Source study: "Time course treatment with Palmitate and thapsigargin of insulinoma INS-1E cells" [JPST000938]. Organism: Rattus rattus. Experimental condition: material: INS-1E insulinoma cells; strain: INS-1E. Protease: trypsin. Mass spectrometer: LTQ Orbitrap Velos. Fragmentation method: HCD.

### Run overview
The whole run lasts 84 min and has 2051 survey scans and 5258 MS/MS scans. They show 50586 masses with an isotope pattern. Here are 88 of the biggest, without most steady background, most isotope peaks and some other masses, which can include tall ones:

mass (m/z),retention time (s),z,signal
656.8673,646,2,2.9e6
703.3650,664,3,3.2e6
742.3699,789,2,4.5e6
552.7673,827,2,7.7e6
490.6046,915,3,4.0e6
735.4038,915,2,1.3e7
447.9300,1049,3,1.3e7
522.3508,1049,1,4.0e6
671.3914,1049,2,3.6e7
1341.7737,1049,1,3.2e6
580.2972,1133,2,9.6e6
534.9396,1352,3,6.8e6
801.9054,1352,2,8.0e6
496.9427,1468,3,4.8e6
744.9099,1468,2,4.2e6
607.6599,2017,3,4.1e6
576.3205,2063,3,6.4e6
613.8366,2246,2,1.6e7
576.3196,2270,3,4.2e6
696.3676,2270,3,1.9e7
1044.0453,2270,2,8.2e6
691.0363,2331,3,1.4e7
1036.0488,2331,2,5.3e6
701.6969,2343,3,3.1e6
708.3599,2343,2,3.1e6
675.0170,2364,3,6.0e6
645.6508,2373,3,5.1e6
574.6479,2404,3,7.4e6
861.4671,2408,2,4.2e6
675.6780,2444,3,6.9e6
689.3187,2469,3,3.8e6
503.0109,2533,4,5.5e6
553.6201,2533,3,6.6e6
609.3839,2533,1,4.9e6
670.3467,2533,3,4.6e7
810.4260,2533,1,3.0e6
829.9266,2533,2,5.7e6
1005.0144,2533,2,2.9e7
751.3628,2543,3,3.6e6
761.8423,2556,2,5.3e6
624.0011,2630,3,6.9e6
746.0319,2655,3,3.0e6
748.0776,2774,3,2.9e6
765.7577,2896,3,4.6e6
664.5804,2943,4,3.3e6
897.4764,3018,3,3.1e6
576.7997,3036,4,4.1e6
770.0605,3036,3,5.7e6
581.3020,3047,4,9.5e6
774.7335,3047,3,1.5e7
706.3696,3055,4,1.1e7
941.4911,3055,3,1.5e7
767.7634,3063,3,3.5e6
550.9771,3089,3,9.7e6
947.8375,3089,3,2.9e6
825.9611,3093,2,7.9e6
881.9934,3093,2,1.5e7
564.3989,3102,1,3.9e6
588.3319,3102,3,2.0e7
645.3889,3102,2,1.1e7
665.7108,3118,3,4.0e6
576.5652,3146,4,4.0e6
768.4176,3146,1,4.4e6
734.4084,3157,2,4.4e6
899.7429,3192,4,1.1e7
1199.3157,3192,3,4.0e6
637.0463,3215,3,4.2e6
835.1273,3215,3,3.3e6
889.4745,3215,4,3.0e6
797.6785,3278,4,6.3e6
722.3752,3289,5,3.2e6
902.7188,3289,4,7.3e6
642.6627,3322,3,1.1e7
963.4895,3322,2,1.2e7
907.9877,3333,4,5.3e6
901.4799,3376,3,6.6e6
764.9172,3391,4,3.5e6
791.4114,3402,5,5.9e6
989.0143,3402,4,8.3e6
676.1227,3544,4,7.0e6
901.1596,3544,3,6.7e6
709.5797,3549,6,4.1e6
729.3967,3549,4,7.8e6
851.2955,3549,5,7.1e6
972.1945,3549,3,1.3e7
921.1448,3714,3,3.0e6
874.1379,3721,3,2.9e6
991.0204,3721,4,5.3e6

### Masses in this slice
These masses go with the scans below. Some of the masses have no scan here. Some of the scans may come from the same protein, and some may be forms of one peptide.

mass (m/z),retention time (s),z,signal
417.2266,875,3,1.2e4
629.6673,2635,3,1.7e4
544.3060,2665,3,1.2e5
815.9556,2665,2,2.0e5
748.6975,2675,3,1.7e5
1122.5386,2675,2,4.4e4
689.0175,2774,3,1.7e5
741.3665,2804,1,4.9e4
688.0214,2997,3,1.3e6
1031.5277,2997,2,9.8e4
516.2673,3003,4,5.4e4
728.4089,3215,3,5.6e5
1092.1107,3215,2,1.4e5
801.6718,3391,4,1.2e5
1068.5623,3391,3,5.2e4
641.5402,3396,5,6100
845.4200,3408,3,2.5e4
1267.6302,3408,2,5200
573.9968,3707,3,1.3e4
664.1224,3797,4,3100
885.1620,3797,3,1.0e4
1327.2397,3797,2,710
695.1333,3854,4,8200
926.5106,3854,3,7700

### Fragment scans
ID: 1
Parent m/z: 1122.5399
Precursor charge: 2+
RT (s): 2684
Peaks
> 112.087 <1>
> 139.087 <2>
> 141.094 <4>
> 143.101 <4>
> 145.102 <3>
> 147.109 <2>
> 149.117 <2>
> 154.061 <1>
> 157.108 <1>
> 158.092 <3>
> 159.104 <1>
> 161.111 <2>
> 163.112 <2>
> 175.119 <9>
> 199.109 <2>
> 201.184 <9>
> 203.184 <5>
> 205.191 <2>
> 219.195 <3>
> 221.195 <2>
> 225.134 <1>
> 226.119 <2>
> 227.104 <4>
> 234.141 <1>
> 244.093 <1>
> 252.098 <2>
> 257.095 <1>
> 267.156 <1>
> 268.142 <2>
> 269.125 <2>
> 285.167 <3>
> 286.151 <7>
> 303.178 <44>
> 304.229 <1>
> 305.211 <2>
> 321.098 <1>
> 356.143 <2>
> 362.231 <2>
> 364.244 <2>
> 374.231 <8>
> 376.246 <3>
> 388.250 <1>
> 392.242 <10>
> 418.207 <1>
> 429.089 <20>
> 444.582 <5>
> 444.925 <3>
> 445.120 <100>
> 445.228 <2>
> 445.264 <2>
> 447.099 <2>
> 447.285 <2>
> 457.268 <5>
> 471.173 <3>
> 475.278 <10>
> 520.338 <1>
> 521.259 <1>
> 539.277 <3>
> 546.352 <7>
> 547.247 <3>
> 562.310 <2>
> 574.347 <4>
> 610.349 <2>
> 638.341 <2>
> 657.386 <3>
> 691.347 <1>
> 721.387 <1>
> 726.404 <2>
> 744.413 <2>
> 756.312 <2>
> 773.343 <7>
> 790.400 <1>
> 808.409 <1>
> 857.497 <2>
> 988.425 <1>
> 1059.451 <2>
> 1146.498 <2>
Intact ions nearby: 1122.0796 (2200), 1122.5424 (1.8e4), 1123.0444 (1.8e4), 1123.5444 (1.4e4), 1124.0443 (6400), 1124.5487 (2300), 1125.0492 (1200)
Assignments:
m/z 112.09: R-NH3 immonium
m/z 157.11: y1-H2O+
m/z 158.09: y1-NH3+
m/z 175.12: y1+
m/z 285.17: y2-H2O+
m/z 286.15: y2-NH3+
m/z 303.18: y2+
m/z 305.21: whole tag
m/z 356.14: PEE internal
m/z 364.24: a1+
m/z 392.24: b1+
m/z 418.21: y3+
m/z 471.17: PEED internal
m/z 475.28: b2-CH4SO+
m/z 521.26: b2-H2O+
m/z 539.28: b2+
m/z 547.25: y4+
m/z 574.35: b3-CH4SO+
m/z 610.35: a3+
m/z 638.34: b3+
m/z 721.39: b4-CH4SO+
m/z 756.31: y6-NH3+
m/z 773.34: y6+
m/z 808.41: b5-CH4SO+
m/z 988.43: y8+
m/z 1059.45: y9+
m/z 1146.50: y10+
Assignment: [iTRAQ8plex]-SM[Oxidation]VM[Oxidation]SLLSANTPEEDQR, probability 0.99

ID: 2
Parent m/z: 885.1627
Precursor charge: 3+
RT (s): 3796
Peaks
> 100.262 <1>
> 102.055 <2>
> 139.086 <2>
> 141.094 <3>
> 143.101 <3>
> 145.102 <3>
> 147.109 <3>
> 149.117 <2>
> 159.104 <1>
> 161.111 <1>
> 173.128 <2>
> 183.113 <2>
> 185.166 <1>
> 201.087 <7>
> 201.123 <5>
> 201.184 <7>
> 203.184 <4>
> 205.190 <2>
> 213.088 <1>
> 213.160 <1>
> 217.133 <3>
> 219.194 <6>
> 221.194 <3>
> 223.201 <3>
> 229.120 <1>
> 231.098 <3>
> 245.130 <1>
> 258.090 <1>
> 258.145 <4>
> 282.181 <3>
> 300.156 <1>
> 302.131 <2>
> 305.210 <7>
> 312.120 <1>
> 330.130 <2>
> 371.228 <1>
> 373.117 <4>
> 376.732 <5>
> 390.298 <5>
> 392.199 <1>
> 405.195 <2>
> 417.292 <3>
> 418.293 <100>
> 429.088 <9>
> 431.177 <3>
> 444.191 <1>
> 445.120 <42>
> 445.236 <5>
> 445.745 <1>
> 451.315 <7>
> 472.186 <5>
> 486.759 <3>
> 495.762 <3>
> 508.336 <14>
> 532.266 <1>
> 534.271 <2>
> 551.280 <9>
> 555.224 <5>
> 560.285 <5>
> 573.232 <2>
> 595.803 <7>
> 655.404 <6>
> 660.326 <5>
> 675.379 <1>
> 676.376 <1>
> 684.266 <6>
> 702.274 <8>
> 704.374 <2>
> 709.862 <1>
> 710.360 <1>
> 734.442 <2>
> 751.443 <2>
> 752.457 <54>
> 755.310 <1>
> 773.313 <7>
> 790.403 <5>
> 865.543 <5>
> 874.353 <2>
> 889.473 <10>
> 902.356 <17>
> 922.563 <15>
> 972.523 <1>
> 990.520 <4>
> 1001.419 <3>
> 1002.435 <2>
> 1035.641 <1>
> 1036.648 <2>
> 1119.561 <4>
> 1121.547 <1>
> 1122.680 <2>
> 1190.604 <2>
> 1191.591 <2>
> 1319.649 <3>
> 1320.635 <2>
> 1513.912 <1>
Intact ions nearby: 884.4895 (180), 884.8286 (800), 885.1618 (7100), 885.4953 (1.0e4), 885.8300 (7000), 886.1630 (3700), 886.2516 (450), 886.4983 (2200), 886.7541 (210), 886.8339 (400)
Assignments:
m/z 102.06: E immonium
m/z 173.13: VT-CO internal
m/z 183.11: VT-H2O internal
m/z 185.17: VI-CO internal
m/z 201.09: EA internal
m/z 201.12: VT internal
m/z 213.09: TE-H2O internal
m/z 213.16: VI internal
m/z 217.13: PF-CO internal
m/z 229.12: EV internal
m/z 231.10: TE internal
m/z 245.13: PF internal
m/z 258.09: PC[Carbamidomethyl] internal
m/z 258.15: SLG internal
m/z 300.16: AEV internal
m/z 302.13: TEA internal
m/z 305.21: whole tag
m/z 312.12: EAE-H2O internal
m/z 330.13: EAE internal
m/z 371.23: ISLG internal
m/z 373.12: PC[Carbamidomethyl]D internal
m/z 376.73: y4++
m/z 390.30: a1+
m/z 418.29: b1+
m/z 431.18: TEAE internal
m/z 451.32: y1+
m/z 472.19: PC[Carbamidomethyl]DV internal
m/z 508.34: y2+
m/z 573.23: PC[Carbamidomethyl]DVT internal
m/z 655.40: y3+
m/z 675.38: b3+
m/z 702.27: PC[Carbamidomethyl]DVTE internal
m/z 734.44: y4-H2O+
m/z 752.46: y4+
m/z 790.40: b4+
m/z 865.54: y5+
m/z 889.47: b5+
m/z 922.56: y6+
m/z 990.52: b6+
m/z 1035.64: y7+
m/z 1036.65: y7+ 13C
m/z 1119.56: b7+
m/z 1122.68: y8+
m/z 1190.60: b8+
m/z 1191.59: b8+ 13C
m/z 1319.65: b9+
m/z 1320.64: b9+ 13C
Assignment: [iTRAQ8plex]-IPC[Carbamidomethyl]DVTEAEVISLGLPFGK[iTRAQ8plex], probability 0.99

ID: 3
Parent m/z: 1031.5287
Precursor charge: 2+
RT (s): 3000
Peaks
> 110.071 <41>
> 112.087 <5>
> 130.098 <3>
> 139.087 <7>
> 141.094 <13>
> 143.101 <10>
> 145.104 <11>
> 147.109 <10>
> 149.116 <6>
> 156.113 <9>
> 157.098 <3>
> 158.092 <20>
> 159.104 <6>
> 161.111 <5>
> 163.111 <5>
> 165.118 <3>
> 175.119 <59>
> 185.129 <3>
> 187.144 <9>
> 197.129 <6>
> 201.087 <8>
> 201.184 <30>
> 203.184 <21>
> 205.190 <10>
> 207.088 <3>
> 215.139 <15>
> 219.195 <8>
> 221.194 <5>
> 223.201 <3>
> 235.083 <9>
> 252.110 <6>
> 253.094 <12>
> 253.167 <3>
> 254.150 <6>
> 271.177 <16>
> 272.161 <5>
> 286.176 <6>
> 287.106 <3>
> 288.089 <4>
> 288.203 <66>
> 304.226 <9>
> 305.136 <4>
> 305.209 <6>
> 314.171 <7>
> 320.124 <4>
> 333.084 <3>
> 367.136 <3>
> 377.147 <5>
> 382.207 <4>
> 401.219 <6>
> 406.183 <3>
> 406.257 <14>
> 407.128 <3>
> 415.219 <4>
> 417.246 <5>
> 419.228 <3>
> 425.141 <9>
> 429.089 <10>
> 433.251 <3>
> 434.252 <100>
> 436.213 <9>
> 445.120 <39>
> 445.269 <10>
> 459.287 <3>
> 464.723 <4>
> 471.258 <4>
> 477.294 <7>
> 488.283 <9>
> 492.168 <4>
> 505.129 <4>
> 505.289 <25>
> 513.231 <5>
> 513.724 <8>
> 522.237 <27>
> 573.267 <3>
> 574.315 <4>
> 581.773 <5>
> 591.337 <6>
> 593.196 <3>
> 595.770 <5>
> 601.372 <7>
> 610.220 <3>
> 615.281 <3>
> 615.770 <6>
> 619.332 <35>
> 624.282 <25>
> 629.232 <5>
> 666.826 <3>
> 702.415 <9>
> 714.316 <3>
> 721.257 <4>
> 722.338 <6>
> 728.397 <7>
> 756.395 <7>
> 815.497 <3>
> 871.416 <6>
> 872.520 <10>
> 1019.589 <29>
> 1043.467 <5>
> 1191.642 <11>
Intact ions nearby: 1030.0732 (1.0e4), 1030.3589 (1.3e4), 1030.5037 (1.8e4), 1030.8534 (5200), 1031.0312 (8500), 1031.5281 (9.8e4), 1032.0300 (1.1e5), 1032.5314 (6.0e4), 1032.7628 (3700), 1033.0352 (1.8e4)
Assignments:
m/z 110.07: H immonium
m/z 112.09: R-NH3 immonium
m/z 158.09: y1-NH3+
m/z 175.12: y1+
m/z 185.13: LA internal
m/z 187.14: IT-CO internal
m/z 197.13: IT-H2O internal
m/z 201.09: AE internal
m/z 215.14: IT internal
m/z 252.11: NH internal
m/z 253.09: HD internal
m/z 254.15: GIT-H2O internal
m/z 271.18: y2-NH3+
m/z 272.16: GIT internal
m/z 286.18: TLA internal
m/z 288.20: y2+
m/z 305.21: whole tag
m/z 314.17: LAE internal
m/z 320.12: GDF internal
m/z 367.14: NHD internal
m/z 377.15: GDFG internal
m/z 406.26: a1+
m/z 415.22: TLAE internal
m/z 417.25: y3+
m/z 419.23: FGIT internal
m/z 425.14: HDGD internal
m/z 434.25: b1+
m/z 471.26: y4-NH3+
m/z 477.29: a2+
m/z 488.28: y4+
m/z 505.29: b2+
m/z 591.34: a3+
m/z 595.77: b8++
m/z 601.37: y5+
m/z 615.28: b9-H2O++
m/z 615.77: b9-NH3++
m/z 619.33: b3+
m/z 624.28: b9++
m/z 702.42: y6+
m/z 728.40: a4+
m/z 756.40: b4+
m/z 815.50: y7+
m/z 871.42: b5+
m/z 872.52: y8+
m/z 1019.59: y9+
m/z 1043.47: b7+
m/z 1191.64: y11+
Assignment: [iTRAQ8plex]-EANHDGDFGITLAELR, probability 0.99

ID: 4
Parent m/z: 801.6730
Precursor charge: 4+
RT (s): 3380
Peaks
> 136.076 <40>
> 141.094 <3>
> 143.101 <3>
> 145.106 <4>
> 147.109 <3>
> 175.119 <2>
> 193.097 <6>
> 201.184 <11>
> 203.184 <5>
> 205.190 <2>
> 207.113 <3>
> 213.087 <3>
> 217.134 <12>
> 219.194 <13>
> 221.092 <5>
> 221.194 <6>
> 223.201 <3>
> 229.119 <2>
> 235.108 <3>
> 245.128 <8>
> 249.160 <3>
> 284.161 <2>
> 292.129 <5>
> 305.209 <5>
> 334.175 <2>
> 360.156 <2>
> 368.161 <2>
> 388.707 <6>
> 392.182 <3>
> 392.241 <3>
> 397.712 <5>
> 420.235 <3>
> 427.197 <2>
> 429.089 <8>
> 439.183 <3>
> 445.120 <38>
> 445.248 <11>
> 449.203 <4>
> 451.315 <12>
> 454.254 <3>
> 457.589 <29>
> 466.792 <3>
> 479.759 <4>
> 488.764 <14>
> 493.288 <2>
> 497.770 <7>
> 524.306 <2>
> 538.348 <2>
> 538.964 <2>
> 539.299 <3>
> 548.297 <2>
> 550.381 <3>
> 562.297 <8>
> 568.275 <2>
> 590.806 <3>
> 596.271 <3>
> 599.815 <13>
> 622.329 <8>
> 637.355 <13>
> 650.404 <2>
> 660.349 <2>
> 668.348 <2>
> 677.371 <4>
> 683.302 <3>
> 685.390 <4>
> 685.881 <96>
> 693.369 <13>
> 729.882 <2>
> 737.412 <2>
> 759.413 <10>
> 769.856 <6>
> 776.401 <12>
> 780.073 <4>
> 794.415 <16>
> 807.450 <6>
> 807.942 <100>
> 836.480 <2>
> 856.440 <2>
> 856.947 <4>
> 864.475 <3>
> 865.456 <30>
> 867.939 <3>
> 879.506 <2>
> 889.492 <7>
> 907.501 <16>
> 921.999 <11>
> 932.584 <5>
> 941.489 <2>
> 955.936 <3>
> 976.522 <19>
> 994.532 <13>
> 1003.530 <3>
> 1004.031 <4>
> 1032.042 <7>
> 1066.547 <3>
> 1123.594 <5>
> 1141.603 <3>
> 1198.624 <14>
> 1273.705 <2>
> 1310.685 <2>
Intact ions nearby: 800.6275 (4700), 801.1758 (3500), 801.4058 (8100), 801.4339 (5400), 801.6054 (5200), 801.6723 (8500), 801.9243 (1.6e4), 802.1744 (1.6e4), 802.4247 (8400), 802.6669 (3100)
Assignments:
m/z 136.08: Y immonium
m/z 193.10: GY-CO internal
m/z 207.11: SF-CO internal
m/z 213.09: DP internal
m/z 217.13: PF-CO internal
m/z 221.09: GY internal
m/z 229.12: LD internal
m/z 235.11: SF internal
m/z 245.13: PF internal
m/z 292.13: SFG internal
m/z 305.21: whole tag
m/z 334.18: GYL internal
m/z 360.16: DPF internal
m/z 368.16: FGY internal
m/z 392.18: YLD internal
m/z 392.24: b1+
m/z 439.18: PPED internal
m/z 449.20: GYLD internal
m/z 451.32: y1+
m/z 457.59: y9+++
m/z 466.79: y5++
m/z 493.29: b2+
m/z 524.31: y6++
m/z 538.96: y11+++
m/z 539.30: y11+++ 13C
m/z 550.38: y2+
m/z 568.28: PFPPE internal
m/z 622.33: b3+
m/z 637.36: y8++
m/z 677.37: y9-NH3++
m/z 683.30: PFPPED internal
m/z 685.88: y9++
m/z 693.37: b4+
m/z 759.41: y10++
m/z 776.40: b5-H2O+
m/z 794.42: b5+
m/z 807.94: y11++
m/z 856.44: y12-H2O++
m/z 856.95: y12-NH3++
m/z 865.46: y12++
m/z 879.51: a6+
m/z 889.49: b6-H2O+
m/z 907.50: b6+
m/z 922.00: y13++
m/z 932.58: y5+
m/z 976.52: b7-H2O+
m/z 994.53: b7+
m/z 1003.53: y14++
m/z 1004.03: y14++ 13C
m/z 1032.04: y15++
m/z 1123.59: b8-H2O+
m/z 1141.60: b8+
m/z 1198.62: b9+
m/z 1273.71: y8+
Assignment: [iTRAQ8plex]-STEATLSFGYLDPFPPEDRPEVK[iTRAQ8plex], probability 0.99

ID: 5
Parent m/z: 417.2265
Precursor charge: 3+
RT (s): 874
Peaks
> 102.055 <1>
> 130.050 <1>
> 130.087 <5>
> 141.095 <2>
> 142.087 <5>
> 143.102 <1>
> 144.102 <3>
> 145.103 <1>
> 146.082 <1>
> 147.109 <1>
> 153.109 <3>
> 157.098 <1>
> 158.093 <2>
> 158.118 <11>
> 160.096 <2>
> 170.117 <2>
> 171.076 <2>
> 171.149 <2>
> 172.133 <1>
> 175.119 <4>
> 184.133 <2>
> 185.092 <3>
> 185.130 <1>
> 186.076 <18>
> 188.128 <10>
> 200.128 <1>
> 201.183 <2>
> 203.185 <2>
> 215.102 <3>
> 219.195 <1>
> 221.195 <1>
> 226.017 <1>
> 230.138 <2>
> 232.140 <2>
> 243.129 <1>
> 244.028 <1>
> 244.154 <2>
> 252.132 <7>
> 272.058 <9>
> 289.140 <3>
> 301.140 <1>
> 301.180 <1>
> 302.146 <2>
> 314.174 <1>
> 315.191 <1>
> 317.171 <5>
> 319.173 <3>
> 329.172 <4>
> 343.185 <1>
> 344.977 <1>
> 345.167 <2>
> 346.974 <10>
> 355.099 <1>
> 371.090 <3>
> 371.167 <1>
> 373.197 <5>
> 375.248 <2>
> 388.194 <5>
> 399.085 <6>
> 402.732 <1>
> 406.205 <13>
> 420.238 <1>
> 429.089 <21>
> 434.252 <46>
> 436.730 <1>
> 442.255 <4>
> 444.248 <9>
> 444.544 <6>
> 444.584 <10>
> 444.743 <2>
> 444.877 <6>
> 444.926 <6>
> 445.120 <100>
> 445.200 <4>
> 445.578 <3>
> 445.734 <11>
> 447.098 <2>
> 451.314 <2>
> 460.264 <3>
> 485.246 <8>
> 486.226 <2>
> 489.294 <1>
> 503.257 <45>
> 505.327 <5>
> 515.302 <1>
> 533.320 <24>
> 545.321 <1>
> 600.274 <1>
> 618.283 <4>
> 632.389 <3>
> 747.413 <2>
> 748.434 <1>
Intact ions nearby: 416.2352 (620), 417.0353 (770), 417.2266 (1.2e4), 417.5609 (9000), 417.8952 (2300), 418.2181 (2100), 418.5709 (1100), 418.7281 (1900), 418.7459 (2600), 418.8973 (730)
Assignments:
m/z 102.06: E immonium
m/z 158.09: y1-NH3+
m/z 175.12: y1+
m/z 232.14: y2+
m/z 243.13: y5-H2O++
m/z 252.13: y5++
m/z 302.15: y3-NH3+
m/z 314.17: VVD internal
m/z 319.17: y3+
m/z 388.19: y4-H2O+
m/z 406.21: y4+
m/z 434.25: b1+
m/z 485.25: y5-H2O+
m/z 486.23: y5-NH3+
m/z 503.26: y5+
m/z 505.33: a2+
m/z 515.30: b2-H2O+
m/z 533.32: b2+
m/z 600.27: y6-H2O+
m/z 618.28: y6+
m/z 632.39: b3+
m/z 747.41: b4+
Assignment: [iTRAQ8plex]-EVVDPSSGR, probability 0.99

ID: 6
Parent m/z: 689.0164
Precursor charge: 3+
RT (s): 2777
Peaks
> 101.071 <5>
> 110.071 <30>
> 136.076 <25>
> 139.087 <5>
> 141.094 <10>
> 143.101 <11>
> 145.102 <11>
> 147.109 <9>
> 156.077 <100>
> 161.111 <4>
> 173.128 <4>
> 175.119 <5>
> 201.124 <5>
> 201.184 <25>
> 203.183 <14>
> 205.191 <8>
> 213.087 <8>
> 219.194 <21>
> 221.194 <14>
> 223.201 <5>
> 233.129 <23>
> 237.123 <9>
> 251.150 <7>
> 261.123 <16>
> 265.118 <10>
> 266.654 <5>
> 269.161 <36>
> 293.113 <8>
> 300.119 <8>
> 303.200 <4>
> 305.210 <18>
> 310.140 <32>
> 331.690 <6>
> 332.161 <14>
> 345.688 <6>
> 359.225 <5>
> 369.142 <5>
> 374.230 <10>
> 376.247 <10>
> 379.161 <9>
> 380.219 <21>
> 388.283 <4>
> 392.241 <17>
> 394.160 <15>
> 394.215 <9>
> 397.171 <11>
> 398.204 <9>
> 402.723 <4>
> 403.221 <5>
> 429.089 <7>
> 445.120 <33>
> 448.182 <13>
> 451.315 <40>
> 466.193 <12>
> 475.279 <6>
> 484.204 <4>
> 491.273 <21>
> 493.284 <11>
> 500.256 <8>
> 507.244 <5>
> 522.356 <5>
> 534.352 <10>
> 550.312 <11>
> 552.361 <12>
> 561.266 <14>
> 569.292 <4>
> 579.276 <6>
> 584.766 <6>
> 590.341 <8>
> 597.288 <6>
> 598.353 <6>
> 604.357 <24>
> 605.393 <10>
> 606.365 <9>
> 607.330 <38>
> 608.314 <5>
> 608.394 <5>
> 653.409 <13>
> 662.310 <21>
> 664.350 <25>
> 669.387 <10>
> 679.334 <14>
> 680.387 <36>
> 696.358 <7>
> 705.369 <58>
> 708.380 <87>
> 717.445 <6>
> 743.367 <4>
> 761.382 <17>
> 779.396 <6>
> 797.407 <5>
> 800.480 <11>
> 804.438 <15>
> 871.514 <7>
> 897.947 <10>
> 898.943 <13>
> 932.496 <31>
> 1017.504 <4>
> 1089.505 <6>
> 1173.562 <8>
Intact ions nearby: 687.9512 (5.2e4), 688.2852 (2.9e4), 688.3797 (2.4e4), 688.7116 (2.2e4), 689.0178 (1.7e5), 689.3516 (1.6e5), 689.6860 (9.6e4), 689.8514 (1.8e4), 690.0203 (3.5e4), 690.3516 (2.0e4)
Assignments:
m/z 110.07: H immonium
m/z 136.08: Y immonium
m/z 156.08: y1+
m/z 251.15: y2-H2O+
m/z 269.16: y2+
m/z 300.12: PDS internal
m/z 305.21: whole tag
m/z 310.14: PPD internal
m/z 392.24: b1+
m/z 394.16: TYE internal
m/z 397.17: PPDS internal
m/z 398.20: y3+
m/z 475.28: b2-H2O+
m/z 484.20: PPDSS internal
m/z 493.28: b2+
m/z 507.24: TYEL internal
m/z 550.31: b3+
m/z 561.27: y4+
m/z 597.29: PPDSSL internal
m/z 607.33: b4+
m/z 662.31: y5+
m/z 679.33: y12++
m/z 680.39: a5+
m/z 708.38: b5+
m/z 743.37: y6-H2O+
m/z 761.38: y6+
m/z 1017.50: b8+
m/z 1173.56: b10-H2O+
Assignment: [iTRAQ8plex]-STGGTPPDSSLVTYELH, probability 0.99

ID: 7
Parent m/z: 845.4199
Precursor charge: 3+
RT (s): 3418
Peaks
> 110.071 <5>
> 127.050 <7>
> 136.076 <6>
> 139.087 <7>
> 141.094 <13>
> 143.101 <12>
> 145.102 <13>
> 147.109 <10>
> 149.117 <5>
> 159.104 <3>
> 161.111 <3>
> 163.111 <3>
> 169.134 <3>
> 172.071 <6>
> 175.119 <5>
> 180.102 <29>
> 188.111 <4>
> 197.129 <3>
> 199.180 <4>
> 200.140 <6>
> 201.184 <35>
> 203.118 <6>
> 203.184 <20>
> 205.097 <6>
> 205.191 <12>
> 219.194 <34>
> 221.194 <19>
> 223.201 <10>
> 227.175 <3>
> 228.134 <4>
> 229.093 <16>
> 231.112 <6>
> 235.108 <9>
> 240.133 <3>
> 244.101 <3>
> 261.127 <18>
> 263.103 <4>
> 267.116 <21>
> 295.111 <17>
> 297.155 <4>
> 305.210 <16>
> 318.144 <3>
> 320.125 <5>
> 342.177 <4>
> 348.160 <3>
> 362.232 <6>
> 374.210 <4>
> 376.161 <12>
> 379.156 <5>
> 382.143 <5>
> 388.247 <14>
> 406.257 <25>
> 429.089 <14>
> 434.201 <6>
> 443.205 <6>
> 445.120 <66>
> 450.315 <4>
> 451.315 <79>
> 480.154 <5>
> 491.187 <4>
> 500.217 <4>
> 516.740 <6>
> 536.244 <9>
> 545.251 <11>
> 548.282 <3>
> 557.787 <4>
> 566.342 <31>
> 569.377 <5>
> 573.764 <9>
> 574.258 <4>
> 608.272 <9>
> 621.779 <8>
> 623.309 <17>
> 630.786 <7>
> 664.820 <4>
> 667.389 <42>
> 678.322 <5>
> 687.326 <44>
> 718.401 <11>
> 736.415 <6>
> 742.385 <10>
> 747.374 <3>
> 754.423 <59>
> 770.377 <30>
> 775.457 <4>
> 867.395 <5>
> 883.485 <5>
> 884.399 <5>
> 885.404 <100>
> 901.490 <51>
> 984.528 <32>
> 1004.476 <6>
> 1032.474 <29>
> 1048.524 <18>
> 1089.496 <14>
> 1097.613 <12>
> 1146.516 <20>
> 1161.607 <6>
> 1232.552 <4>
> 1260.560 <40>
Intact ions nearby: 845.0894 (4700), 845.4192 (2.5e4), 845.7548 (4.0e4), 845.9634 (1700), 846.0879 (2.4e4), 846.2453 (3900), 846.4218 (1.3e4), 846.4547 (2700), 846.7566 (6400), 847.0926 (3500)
Assignments:
m/z 172.07: GN internal
m/z 199.18: II-CO internal
m/z 200.14: NI-CO internal
m/z 205.10: GF internal
m/z 227.18: II internal
m/z 228.13: NI internal
m/z 229.09: GGN internal
m/z 235.11: FS internal
m/z 261.13: IM[Oxidation] internal
m/z 263.10: FD internal
m/z 267.12: M[Oxidation]F-CO internal
m/z 295.11: M[Oxidation]F internal
m/z 305.21: whole tag
m/z 320.13: GFD internal
m/z 342.18: GGNI internal
m/z 374.21: IIM[Oxidation] internal
m/z 376.16: FGGN internal
m/z 382.14: M[Oxidation]FS internal
m/z 406.26: b1+
m/z 451.32: y1+
m/z 480.15: C[Carbamidomethyl]GFD internal
m/z 548.28: b2-H2O+
m/z 566.34: y2+
m/z 623.31: b3+
m/z 667.39: y3+
m/z 736.42: y4-H2O+
m/z 742.39: a4+
m/z 754.42: y4+
m/z 770.38: b4+
m/z 867.40: b5-H2O+
m/z 883.49: y5-H2O+
m/z 885.40: b5+
m/z 901.49: y5+
m/z 984.53: y6-CH4SO+
m/z 1004.48: a6+
m/z 1032.47: b6+
m/z 1048.52: y6+
m/z 1089.50: b7+
m/z 1097.61: y7-CH4SO+
m/z 1146.52: b8+
m/z 1161.61: y7+
m/z 1232.55: a9+
m/z 1260.56: b9+
Assignment: [iTRAQ8plex]-TC[Carbamidomethyl]GFDFGGNIIM[Oxidation]FSTDK[iTRAQ8plex], probability 0.99

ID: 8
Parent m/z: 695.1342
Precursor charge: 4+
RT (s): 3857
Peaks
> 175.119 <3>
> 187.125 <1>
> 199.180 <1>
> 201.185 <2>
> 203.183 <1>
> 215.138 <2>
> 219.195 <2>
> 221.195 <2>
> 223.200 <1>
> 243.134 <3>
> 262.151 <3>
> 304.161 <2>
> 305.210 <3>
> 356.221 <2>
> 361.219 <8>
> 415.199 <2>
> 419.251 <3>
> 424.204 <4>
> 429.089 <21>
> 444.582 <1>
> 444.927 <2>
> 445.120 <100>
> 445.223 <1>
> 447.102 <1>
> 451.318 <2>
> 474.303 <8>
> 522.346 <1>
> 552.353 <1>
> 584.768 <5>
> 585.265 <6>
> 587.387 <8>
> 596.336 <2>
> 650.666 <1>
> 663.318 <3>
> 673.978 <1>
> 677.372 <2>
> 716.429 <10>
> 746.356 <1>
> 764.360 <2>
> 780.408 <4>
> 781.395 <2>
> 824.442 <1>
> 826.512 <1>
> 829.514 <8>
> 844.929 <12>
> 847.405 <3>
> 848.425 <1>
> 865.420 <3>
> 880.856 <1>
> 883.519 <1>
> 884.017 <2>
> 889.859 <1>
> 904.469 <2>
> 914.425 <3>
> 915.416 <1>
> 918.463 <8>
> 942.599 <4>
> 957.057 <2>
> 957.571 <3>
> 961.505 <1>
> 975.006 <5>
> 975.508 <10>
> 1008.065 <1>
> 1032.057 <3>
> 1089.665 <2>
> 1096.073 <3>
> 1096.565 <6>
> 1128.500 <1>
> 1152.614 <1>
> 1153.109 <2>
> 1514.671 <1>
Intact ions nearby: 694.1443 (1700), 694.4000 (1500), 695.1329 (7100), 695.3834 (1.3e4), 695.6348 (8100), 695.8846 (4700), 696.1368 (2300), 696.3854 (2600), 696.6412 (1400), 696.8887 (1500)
Assignments:
m/z 175.12: y1+
m/z 262.15: y2+
m/z 305.21: whole tag
m/z 356.22: LLE internal
m/z 361.22: y3+
m/z 419.25: b1+
m/z 474.30: y4+
m/z 587.39: y5+
m/z 663.32: b3+
m/z 677.37: DK[iTRAQ8plex]E internal
m/z 716.43: y6+
m/z 746.36: b4-H2O+
m/z 780.41: b8++
m/z 824.44: FDK[iTRAQ8plex]E internal
m/z 829.51: y7+
m/z 844.93: b9++
m/z 847.41: b5-H2O+
m/z 865.42: b5+
m/z 883.52: y12++
m/z 884.02: y12++ 13C
m/z 918.46: b10++
m/z 942.60: y8+
m/z 957.06: y13++
m/z 957.57: y13++ 13C
m/z 975.01: b11++
m/z 975.51: b11++ 13C
m/z 1089.67: y9+
m/z 1096.07: b13++
m/z 1096.57: b13++ 13C
m/z 1152.61: b14++
m/z 1153.11: b14++ 13C
Assignment: [iTRAQ8plex]-NEDTTFDK[iTRAQ8plex]EFLLELLVSR, probability 0.99

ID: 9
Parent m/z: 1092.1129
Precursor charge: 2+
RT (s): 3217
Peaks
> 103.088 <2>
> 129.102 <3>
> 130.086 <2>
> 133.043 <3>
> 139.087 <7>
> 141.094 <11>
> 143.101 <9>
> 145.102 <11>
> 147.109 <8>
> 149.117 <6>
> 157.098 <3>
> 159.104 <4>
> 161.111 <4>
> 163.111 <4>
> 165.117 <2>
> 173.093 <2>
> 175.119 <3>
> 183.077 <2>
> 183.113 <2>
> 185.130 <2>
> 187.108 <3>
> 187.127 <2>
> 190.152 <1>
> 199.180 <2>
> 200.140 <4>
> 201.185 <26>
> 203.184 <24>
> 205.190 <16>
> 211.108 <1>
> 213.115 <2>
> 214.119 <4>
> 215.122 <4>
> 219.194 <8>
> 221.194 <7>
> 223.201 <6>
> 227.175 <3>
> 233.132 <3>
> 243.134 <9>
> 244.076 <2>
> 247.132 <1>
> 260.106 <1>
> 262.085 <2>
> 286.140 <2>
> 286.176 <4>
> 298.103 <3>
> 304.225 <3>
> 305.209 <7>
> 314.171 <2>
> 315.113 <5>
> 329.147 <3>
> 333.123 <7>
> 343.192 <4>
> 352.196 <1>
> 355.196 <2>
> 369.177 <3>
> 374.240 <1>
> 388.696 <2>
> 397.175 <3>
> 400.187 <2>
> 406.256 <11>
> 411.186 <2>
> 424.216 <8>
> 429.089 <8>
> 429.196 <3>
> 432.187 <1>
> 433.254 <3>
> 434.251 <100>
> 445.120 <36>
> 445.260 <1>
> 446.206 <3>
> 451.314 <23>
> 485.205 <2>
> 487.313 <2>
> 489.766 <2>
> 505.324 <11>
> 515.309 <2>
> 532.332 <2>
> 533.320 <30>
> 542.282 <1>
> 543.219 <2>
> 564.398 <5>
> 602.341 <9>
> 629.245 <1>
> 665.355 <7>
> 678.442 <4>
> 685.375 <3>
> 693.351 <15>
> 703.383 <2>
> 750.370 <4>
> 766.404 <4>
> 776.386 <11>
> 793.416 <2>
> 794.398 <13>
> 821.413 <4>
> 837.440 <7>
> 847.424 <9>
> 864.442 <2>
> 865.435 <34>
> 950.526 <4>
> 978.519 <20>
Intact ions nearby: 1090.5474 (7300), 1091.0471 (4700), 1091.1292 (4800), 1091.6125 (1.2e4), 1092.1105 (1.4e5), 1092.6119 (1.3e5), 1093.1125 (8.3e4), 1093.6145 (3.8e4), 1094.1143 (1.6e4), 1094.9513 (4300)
Assignments:
m/z 133.04: C(cam) immonium
m/z 173.09: TA internal
m/z 185.13: AL internal
m/z 199.18: LL-CO internal
m/z 214.12: VN internal
m/z 227.18: LL internal
m/z 243.13: LE internal
m/z 244.08: C[Carbamidomethyl]T-H2O internal
m/z 260.11: VC[Carbamidomethyl] internal
m/z 262.09: C[Carbamidomethyl]T internal
m/z 286.14: ADV internal
m/z 286.18: TAL internal
m/z 305.21: whole tag
m/z 314.17: LEA internal
m/z 315.11: C[Carbamidomethyl]TA-H2O internal
m/z 329.15: DVN internal
m/z 333.12: C[Carbamidomethyl]TA internal
m/z 400.19: ADVN internal
m/z 406.26: a1+
m/z 429.20: LEAD internal
m/z 432.19: VC[Carbamidomethyl]TA internal
m/z 434.25: b1+
m/z 446.21: C[Carbamidomethyl]TAL internal
m/z 451.31: y1+
m/z 505.32: a2+
m/z 515.31: b2-H2O+
m/z 533.32: b2+
m/z 564.40: y2+
m/z 665.36: a3+
m/z 678.44: y3+
m/z 693.35: b3+
m/z 766.40: a4+
m/z 776.39: b4-H2O+
m/z 794.40: b4+
m/z 837.44: a5+
m/z 847.42: b5-H2O+
m/z 865.44: b5+
m/z 950.53: a6+
m/z 978.52: b6+
Assignment: [iTRAQ8plex]-EVC[Carbamidomethyl]TALLEADVNIK[iTRAQ8plex], probability 0.99

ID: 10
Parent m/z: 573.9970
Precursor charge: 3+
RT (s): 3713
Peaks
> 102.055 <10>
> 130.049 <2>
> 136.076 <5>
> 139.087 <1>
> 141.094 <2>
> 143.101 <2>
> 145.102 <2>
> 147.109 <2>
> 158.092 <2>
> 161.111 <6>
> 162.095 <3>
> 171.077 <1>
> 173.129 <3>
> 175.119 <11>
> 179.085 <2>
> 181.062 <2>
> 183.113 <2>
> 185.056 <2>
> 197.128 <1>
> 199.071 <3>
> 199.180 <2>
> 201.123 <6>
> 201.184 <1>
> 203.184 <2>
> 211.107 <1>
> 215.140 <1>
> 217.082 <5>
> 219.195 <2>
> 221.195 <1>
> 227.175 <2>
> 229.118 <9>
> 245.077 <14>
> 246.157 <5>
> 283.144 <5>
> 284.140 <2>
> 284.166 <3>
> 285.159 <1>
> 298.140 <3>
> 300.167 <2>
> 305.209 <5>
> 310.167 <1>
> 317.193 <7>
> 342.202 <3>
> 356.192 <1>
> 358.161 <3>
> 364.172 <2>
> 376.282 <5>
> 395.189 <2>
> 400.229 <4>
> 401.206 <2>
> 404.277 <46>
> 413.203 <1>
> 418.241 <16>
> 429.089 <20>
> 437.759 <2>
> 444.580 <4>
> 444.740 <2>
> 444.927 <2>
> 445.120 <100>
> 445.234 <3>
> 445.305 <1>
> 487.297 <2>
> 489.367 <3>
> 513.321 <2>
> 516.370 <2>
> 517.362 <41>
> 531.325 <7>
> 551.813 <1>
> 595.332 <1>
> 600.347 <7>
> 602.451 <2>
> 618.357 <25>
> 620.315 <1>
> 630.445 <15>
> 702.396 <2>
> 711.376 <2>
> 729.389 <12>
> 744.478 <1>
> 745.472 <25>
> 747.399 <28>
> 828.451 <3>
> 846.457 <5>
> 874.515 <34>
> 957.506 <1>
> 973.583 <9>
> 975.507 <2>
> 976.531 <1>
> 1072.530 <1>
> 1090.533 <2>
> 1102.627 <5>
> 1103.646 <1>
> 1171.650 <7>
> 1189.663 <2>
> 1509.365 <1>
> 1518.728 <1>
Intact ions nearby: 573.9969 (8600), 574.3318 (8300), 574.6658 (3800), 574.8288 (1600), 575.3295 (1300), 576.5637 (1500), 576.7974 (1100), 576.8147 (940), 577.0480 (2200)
Assignments:
m/z 102.06: E immonium
m/z 158.09: y1-NH3+
m/z 173.13: SL-CO internal
m/z 175.12: y1+
m/z 183.11: SL-H2O internal
m/z 197.13: LT-H2O internal
m/z 199.07: ES-H2O internal
m/z 199.18: LI-CO internal
m/z 201.12: SL internal
m/z 215.14: LT internal
m/z 217.08: ES internal
m/z 227.18: LI internal
m/z 229.12: ID internal
m/z 245.08: DE internal
m/z 246.16: y2+
m/z 300.17: y3-NH3+
m/z 305.21: whole tag
m/z 317.19: y3+
m/z 342.20: LID internal
m/z 358.16: IDE internal
m/z 376.28: a1+
m/z 400.23: y4-H2O+
m/z 401.21: y4-NH3+
m/z 404.28: b1+
m/z 418.24: y4+
m/z 489.37: a2+
m/z 513.32: y5-H2O+
m/z 517.36: b2+
m/z 531.33: y5+
m/z 600.35: y6-H2O+
m/z 602.45: a3+
m/z 618.36: y6+
m/z 630.45: b3+
m/z 729.39: y7-H2O+
m/z 745.47: b4+
m/z 747.40: y7+
m/z 828.45: y8-H2O+
m/z 846.46: y8+
m/z 874.52: b5+
m/z 957.51: y9-H2O+
m/z 973.58: b6+
m/z 975.51: y9+
m/z 1072.53: y10-H2O+
m/z 1090.53: y10+
m/z 1102.63: b7+
m/z 1103.65: b7+ 13C
m/z 1171.65: b8-H2O+
m/z 1189.66: b8+
Assignment: [iTRAQ8plex]-VLIDEVESLTAAR, probability 0.99

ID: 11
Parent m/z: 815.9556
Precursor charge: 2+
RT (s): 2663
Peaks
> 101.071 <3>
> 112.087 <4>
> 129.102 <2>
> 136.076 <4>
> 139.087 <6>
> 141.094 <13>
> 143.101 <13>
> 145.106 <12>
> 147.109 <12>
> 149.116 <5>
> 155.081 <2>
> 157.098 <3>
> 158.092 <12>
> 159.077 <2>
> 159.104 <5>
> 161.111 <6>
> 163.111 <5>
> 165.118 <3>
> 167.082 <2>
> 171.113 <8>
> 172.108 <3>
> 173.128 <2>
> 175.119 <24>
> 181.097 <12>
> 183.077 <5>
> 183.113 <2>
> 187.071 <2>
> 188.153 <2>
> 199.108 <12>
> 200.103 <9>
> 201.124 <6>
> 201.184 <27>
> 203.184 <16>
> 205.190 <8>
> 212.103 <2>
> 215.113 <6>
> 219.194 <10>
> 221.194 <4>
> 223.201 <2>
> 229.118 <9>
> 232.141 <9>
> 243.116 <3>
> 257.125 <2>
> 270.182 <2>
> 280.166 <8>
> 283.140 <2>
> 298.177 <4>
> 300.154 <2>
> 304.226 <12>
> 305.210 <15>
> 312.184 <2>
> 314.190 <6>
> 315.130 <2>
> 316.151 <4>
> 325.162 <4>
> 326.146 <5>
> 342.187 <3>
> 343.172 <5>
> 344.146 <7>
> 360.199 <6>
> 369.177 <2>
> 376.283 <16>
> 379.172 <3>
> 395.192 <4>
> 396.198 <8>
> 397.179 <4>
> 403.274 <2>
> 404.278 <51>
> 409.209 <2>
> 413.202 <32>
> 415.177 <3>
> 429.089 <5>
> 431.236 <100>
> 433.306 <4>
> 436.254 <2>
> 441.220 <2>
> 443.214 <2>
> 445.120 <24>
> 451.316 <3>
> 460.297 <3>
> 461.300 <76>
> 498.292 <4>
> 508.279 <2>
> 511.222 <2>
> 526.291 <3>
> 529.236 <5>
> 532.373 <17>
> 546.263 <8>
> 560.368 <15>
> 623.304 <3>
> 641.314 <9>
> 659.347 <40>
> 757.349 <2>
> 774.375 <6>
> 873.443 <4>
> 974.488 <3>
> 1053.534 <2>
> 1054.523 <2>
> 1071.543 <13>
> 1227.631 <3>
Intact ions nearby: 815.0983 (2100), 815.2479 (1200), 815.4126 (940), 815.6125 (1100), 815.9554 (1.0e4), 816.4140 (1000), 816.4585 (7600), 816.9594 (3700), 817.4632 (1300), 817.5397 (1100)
Assignments:
m/z 101.07: Q immonium
m/z 112.09: R-NH3 immonium
m/z 129.10: GV-CO internal
m/z 157.10: GV internal
m/z 158.09: y1-NH3+
m/z 159.08: DA-CO internal
m/z 171.11: PT-CO internal
m/z 172.11: AQ-CO internal
m/z 173.13: TV-CO internal
m/z 175.12: y1+
m/z 181.10: PT-H2O internal
m/z 183.11: TV-H2O internal
m/z 187.07: DA internal
m/z 199.11: PT internal
m/z 200.10: AQ internal
m/z 201.12: TV internal
m/z 215.11: y2-NH3+
m/z 229.12: DL internal
m/z 232.14: y2+
m/z 257.13: AQG internal
m/z 280.17: VPT-H2O internal
m/z 298.18: VPT internal
m/z 300.15: LDA internal
m/z 305.21: whole tag
m/z 315.13: DAQ internal
m/z 316.15: TVD internal
m/z 342.19: y3-H2O+
m/z 343.17: y3-NH3+
m/z 344.15: DLD internal
m/z 360.20: y3+
m/z 376.28: a1+
m/z 404.28: b1+
m/z 413.20: PTVD internal
m/z 415.18: DLDA internal
m/z 431.24: y4+
m/z 433.31: a2+
m/z 443.21: VDLD internal
m/z 461.30: b2+
m/z 526.29: PTVDL internal
m/z 529.24: y5-NH3+
m/z 532.37: a3+
m/z 546.26: y5+
m/z 560.37: b3+
m/z 641.31: PTVDLD internal
m/z 659.35: y6+
m/z 757.35: y7-NH3+
m/z 774.38: y7+
m/z 873.44: y8+
m/z 974.49: y9+
m/z 1053.53: y10-H2O+
m/z 1054.52: y10-NH3+
m/z 1071.54: y10+
m/z 1227.63: y12+
Assignment: [iTRAQ8plex]-VGVPTVDLDAQGR, probability 0.99

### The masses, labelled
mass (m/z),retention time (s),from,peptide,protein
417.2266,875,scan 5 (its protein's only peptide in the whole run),[iTRAQ8plex]-EVVDPSSGR,Washc1 (rests on one peptide)
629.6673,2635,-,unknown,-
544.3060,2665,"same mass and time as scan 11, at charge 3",[iTRAQ8plex]-VGVPTVDLDAQGR,Aqr
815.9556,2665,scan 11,[iTRAQ8plex]-VGVPTVDLDAQGR,Aqr
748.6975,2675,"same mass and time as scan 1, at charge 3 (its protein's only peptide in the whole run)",[iTRAQ8plex]-SM[Oxidation]VM[Oxidation]SLLSANTPEEDQR,Smg9 (rests on one peptide)
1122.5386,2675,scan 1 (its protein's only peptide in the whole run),[iTRAQ8plex]-SM[Oxidation]VM[Oxidation]SLLSANTPEEDQR,Smg9 (rests on one peptide)
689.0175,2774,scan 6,[iTRAQ8plex]-STGGTPPDSSLVTYELH,Dctn2
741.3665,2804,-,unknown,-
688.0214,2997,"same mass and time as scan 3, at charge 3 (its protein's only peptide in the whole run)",[iTRAQ8plex]-EANHDGDFGITLAELR,Atp2b1 (rests on one peptide)
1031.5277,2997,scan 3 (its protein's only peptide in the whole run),[iTRAQ8plex]-EANHDGDFGITLAELR,Atp2b1 (rests on one peptide)
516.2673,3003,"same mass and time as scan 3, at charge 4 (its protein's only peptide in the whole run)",[iTRAQ8plex]-EANHDGDFGITLAELR,Atp2b1 (rests on one peptide)
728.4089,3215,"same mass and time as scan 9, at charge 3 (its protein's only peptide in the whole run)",[iTRAQ8plex]-EVC[Carbamidomethyl]TALLEADVNIK[iTRAQ8plex],Srp54 (rests on one peptide)
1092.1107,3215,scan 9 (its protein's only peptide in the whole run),[iTRAQ8plex]-EVC[Carbamidomethyl]TALLEADVNIK[iTRAQ8plex],Srp54 (rests on one peptide)
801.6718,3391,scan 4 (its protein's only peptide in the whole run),[iTRAQ8plex]-STEATLSFGYLDPFPPEDRPEVK[iTRAQ8plex],Cntn1 (rests on one peptide)
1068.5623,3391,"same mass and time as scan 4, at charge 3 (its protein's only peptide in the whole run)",[iTRAQ8plex]-STEATLSFGYLDPFPPEDRPEVK[iTRAQ8plex],Cntn1 (rests on one peptide)
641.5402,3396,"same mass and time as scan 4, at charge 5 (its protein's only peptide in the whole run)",[iTRAQ8plex]-STEATLSFGYLDPFPPEDRPEVK[iTRAQ8plex],Cntn1 (rests on one peptide)
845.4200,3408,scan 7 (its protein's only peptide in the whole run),[iTRAQ8plex]-TC[Carbamidomethyl]GFDFGGNIIM[Oxidation]FSTDK[iTRAQ8plex],Eif3i (rests on one peptide)
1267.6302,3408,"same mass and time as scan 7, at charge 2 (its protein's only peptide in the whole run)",[iTRAQ8plex]-TC[Carbamidomethyl]GFDFGGNIIM[Oxidation]FSTDK[iTRAQ8plex],Eif3i (rests on one peptide)
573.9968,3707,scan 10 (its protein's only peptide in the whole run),[iTRAQ8plex]-VLIDEVESLTAAR,Trip13 (rests on one peptide)
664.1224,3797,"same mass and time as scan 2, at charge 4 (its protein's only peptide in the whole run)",[iTRAQ8plex]-IPC[Carbamidomethyl]DVTEAEVISLGLPFGK[iTRAQ8plex],Rod1 (rests on one peptide)
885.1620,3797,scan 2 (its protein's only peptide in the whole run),[iTRAQ8plex]-IPC[Carbamidomethyl]DVTEAEVISLGLPFGK[iTRAQ8plex],Rod1 (rests on one peptide)
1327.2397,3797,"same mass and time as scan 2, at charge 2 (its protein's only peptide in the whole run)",[iTRAQ8plex]-IPC[Carbamidomethyl]DVTEAEVISLGLPFGK[iTRAQ8plex],Rod1 (rests on one peptide)
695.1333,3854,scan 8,[iTRAQ8plex]-NEDTTFDK[iTRAQ8plex]EFLLELLVSR,Aqr
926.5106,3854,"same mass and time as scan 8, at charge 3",[iTRAQ8plex]-NEDTTFDK[iTRAQ8plex]EFLLELLVSR,Aqr

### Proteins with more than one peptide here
- Scans 8 and 11: 2 peptides of RNA helicase aquarius (Aqr, A6HP79, Rattus norvegicus). These scans cover residues 393-410 and 1126-1138 of its 1484 residues.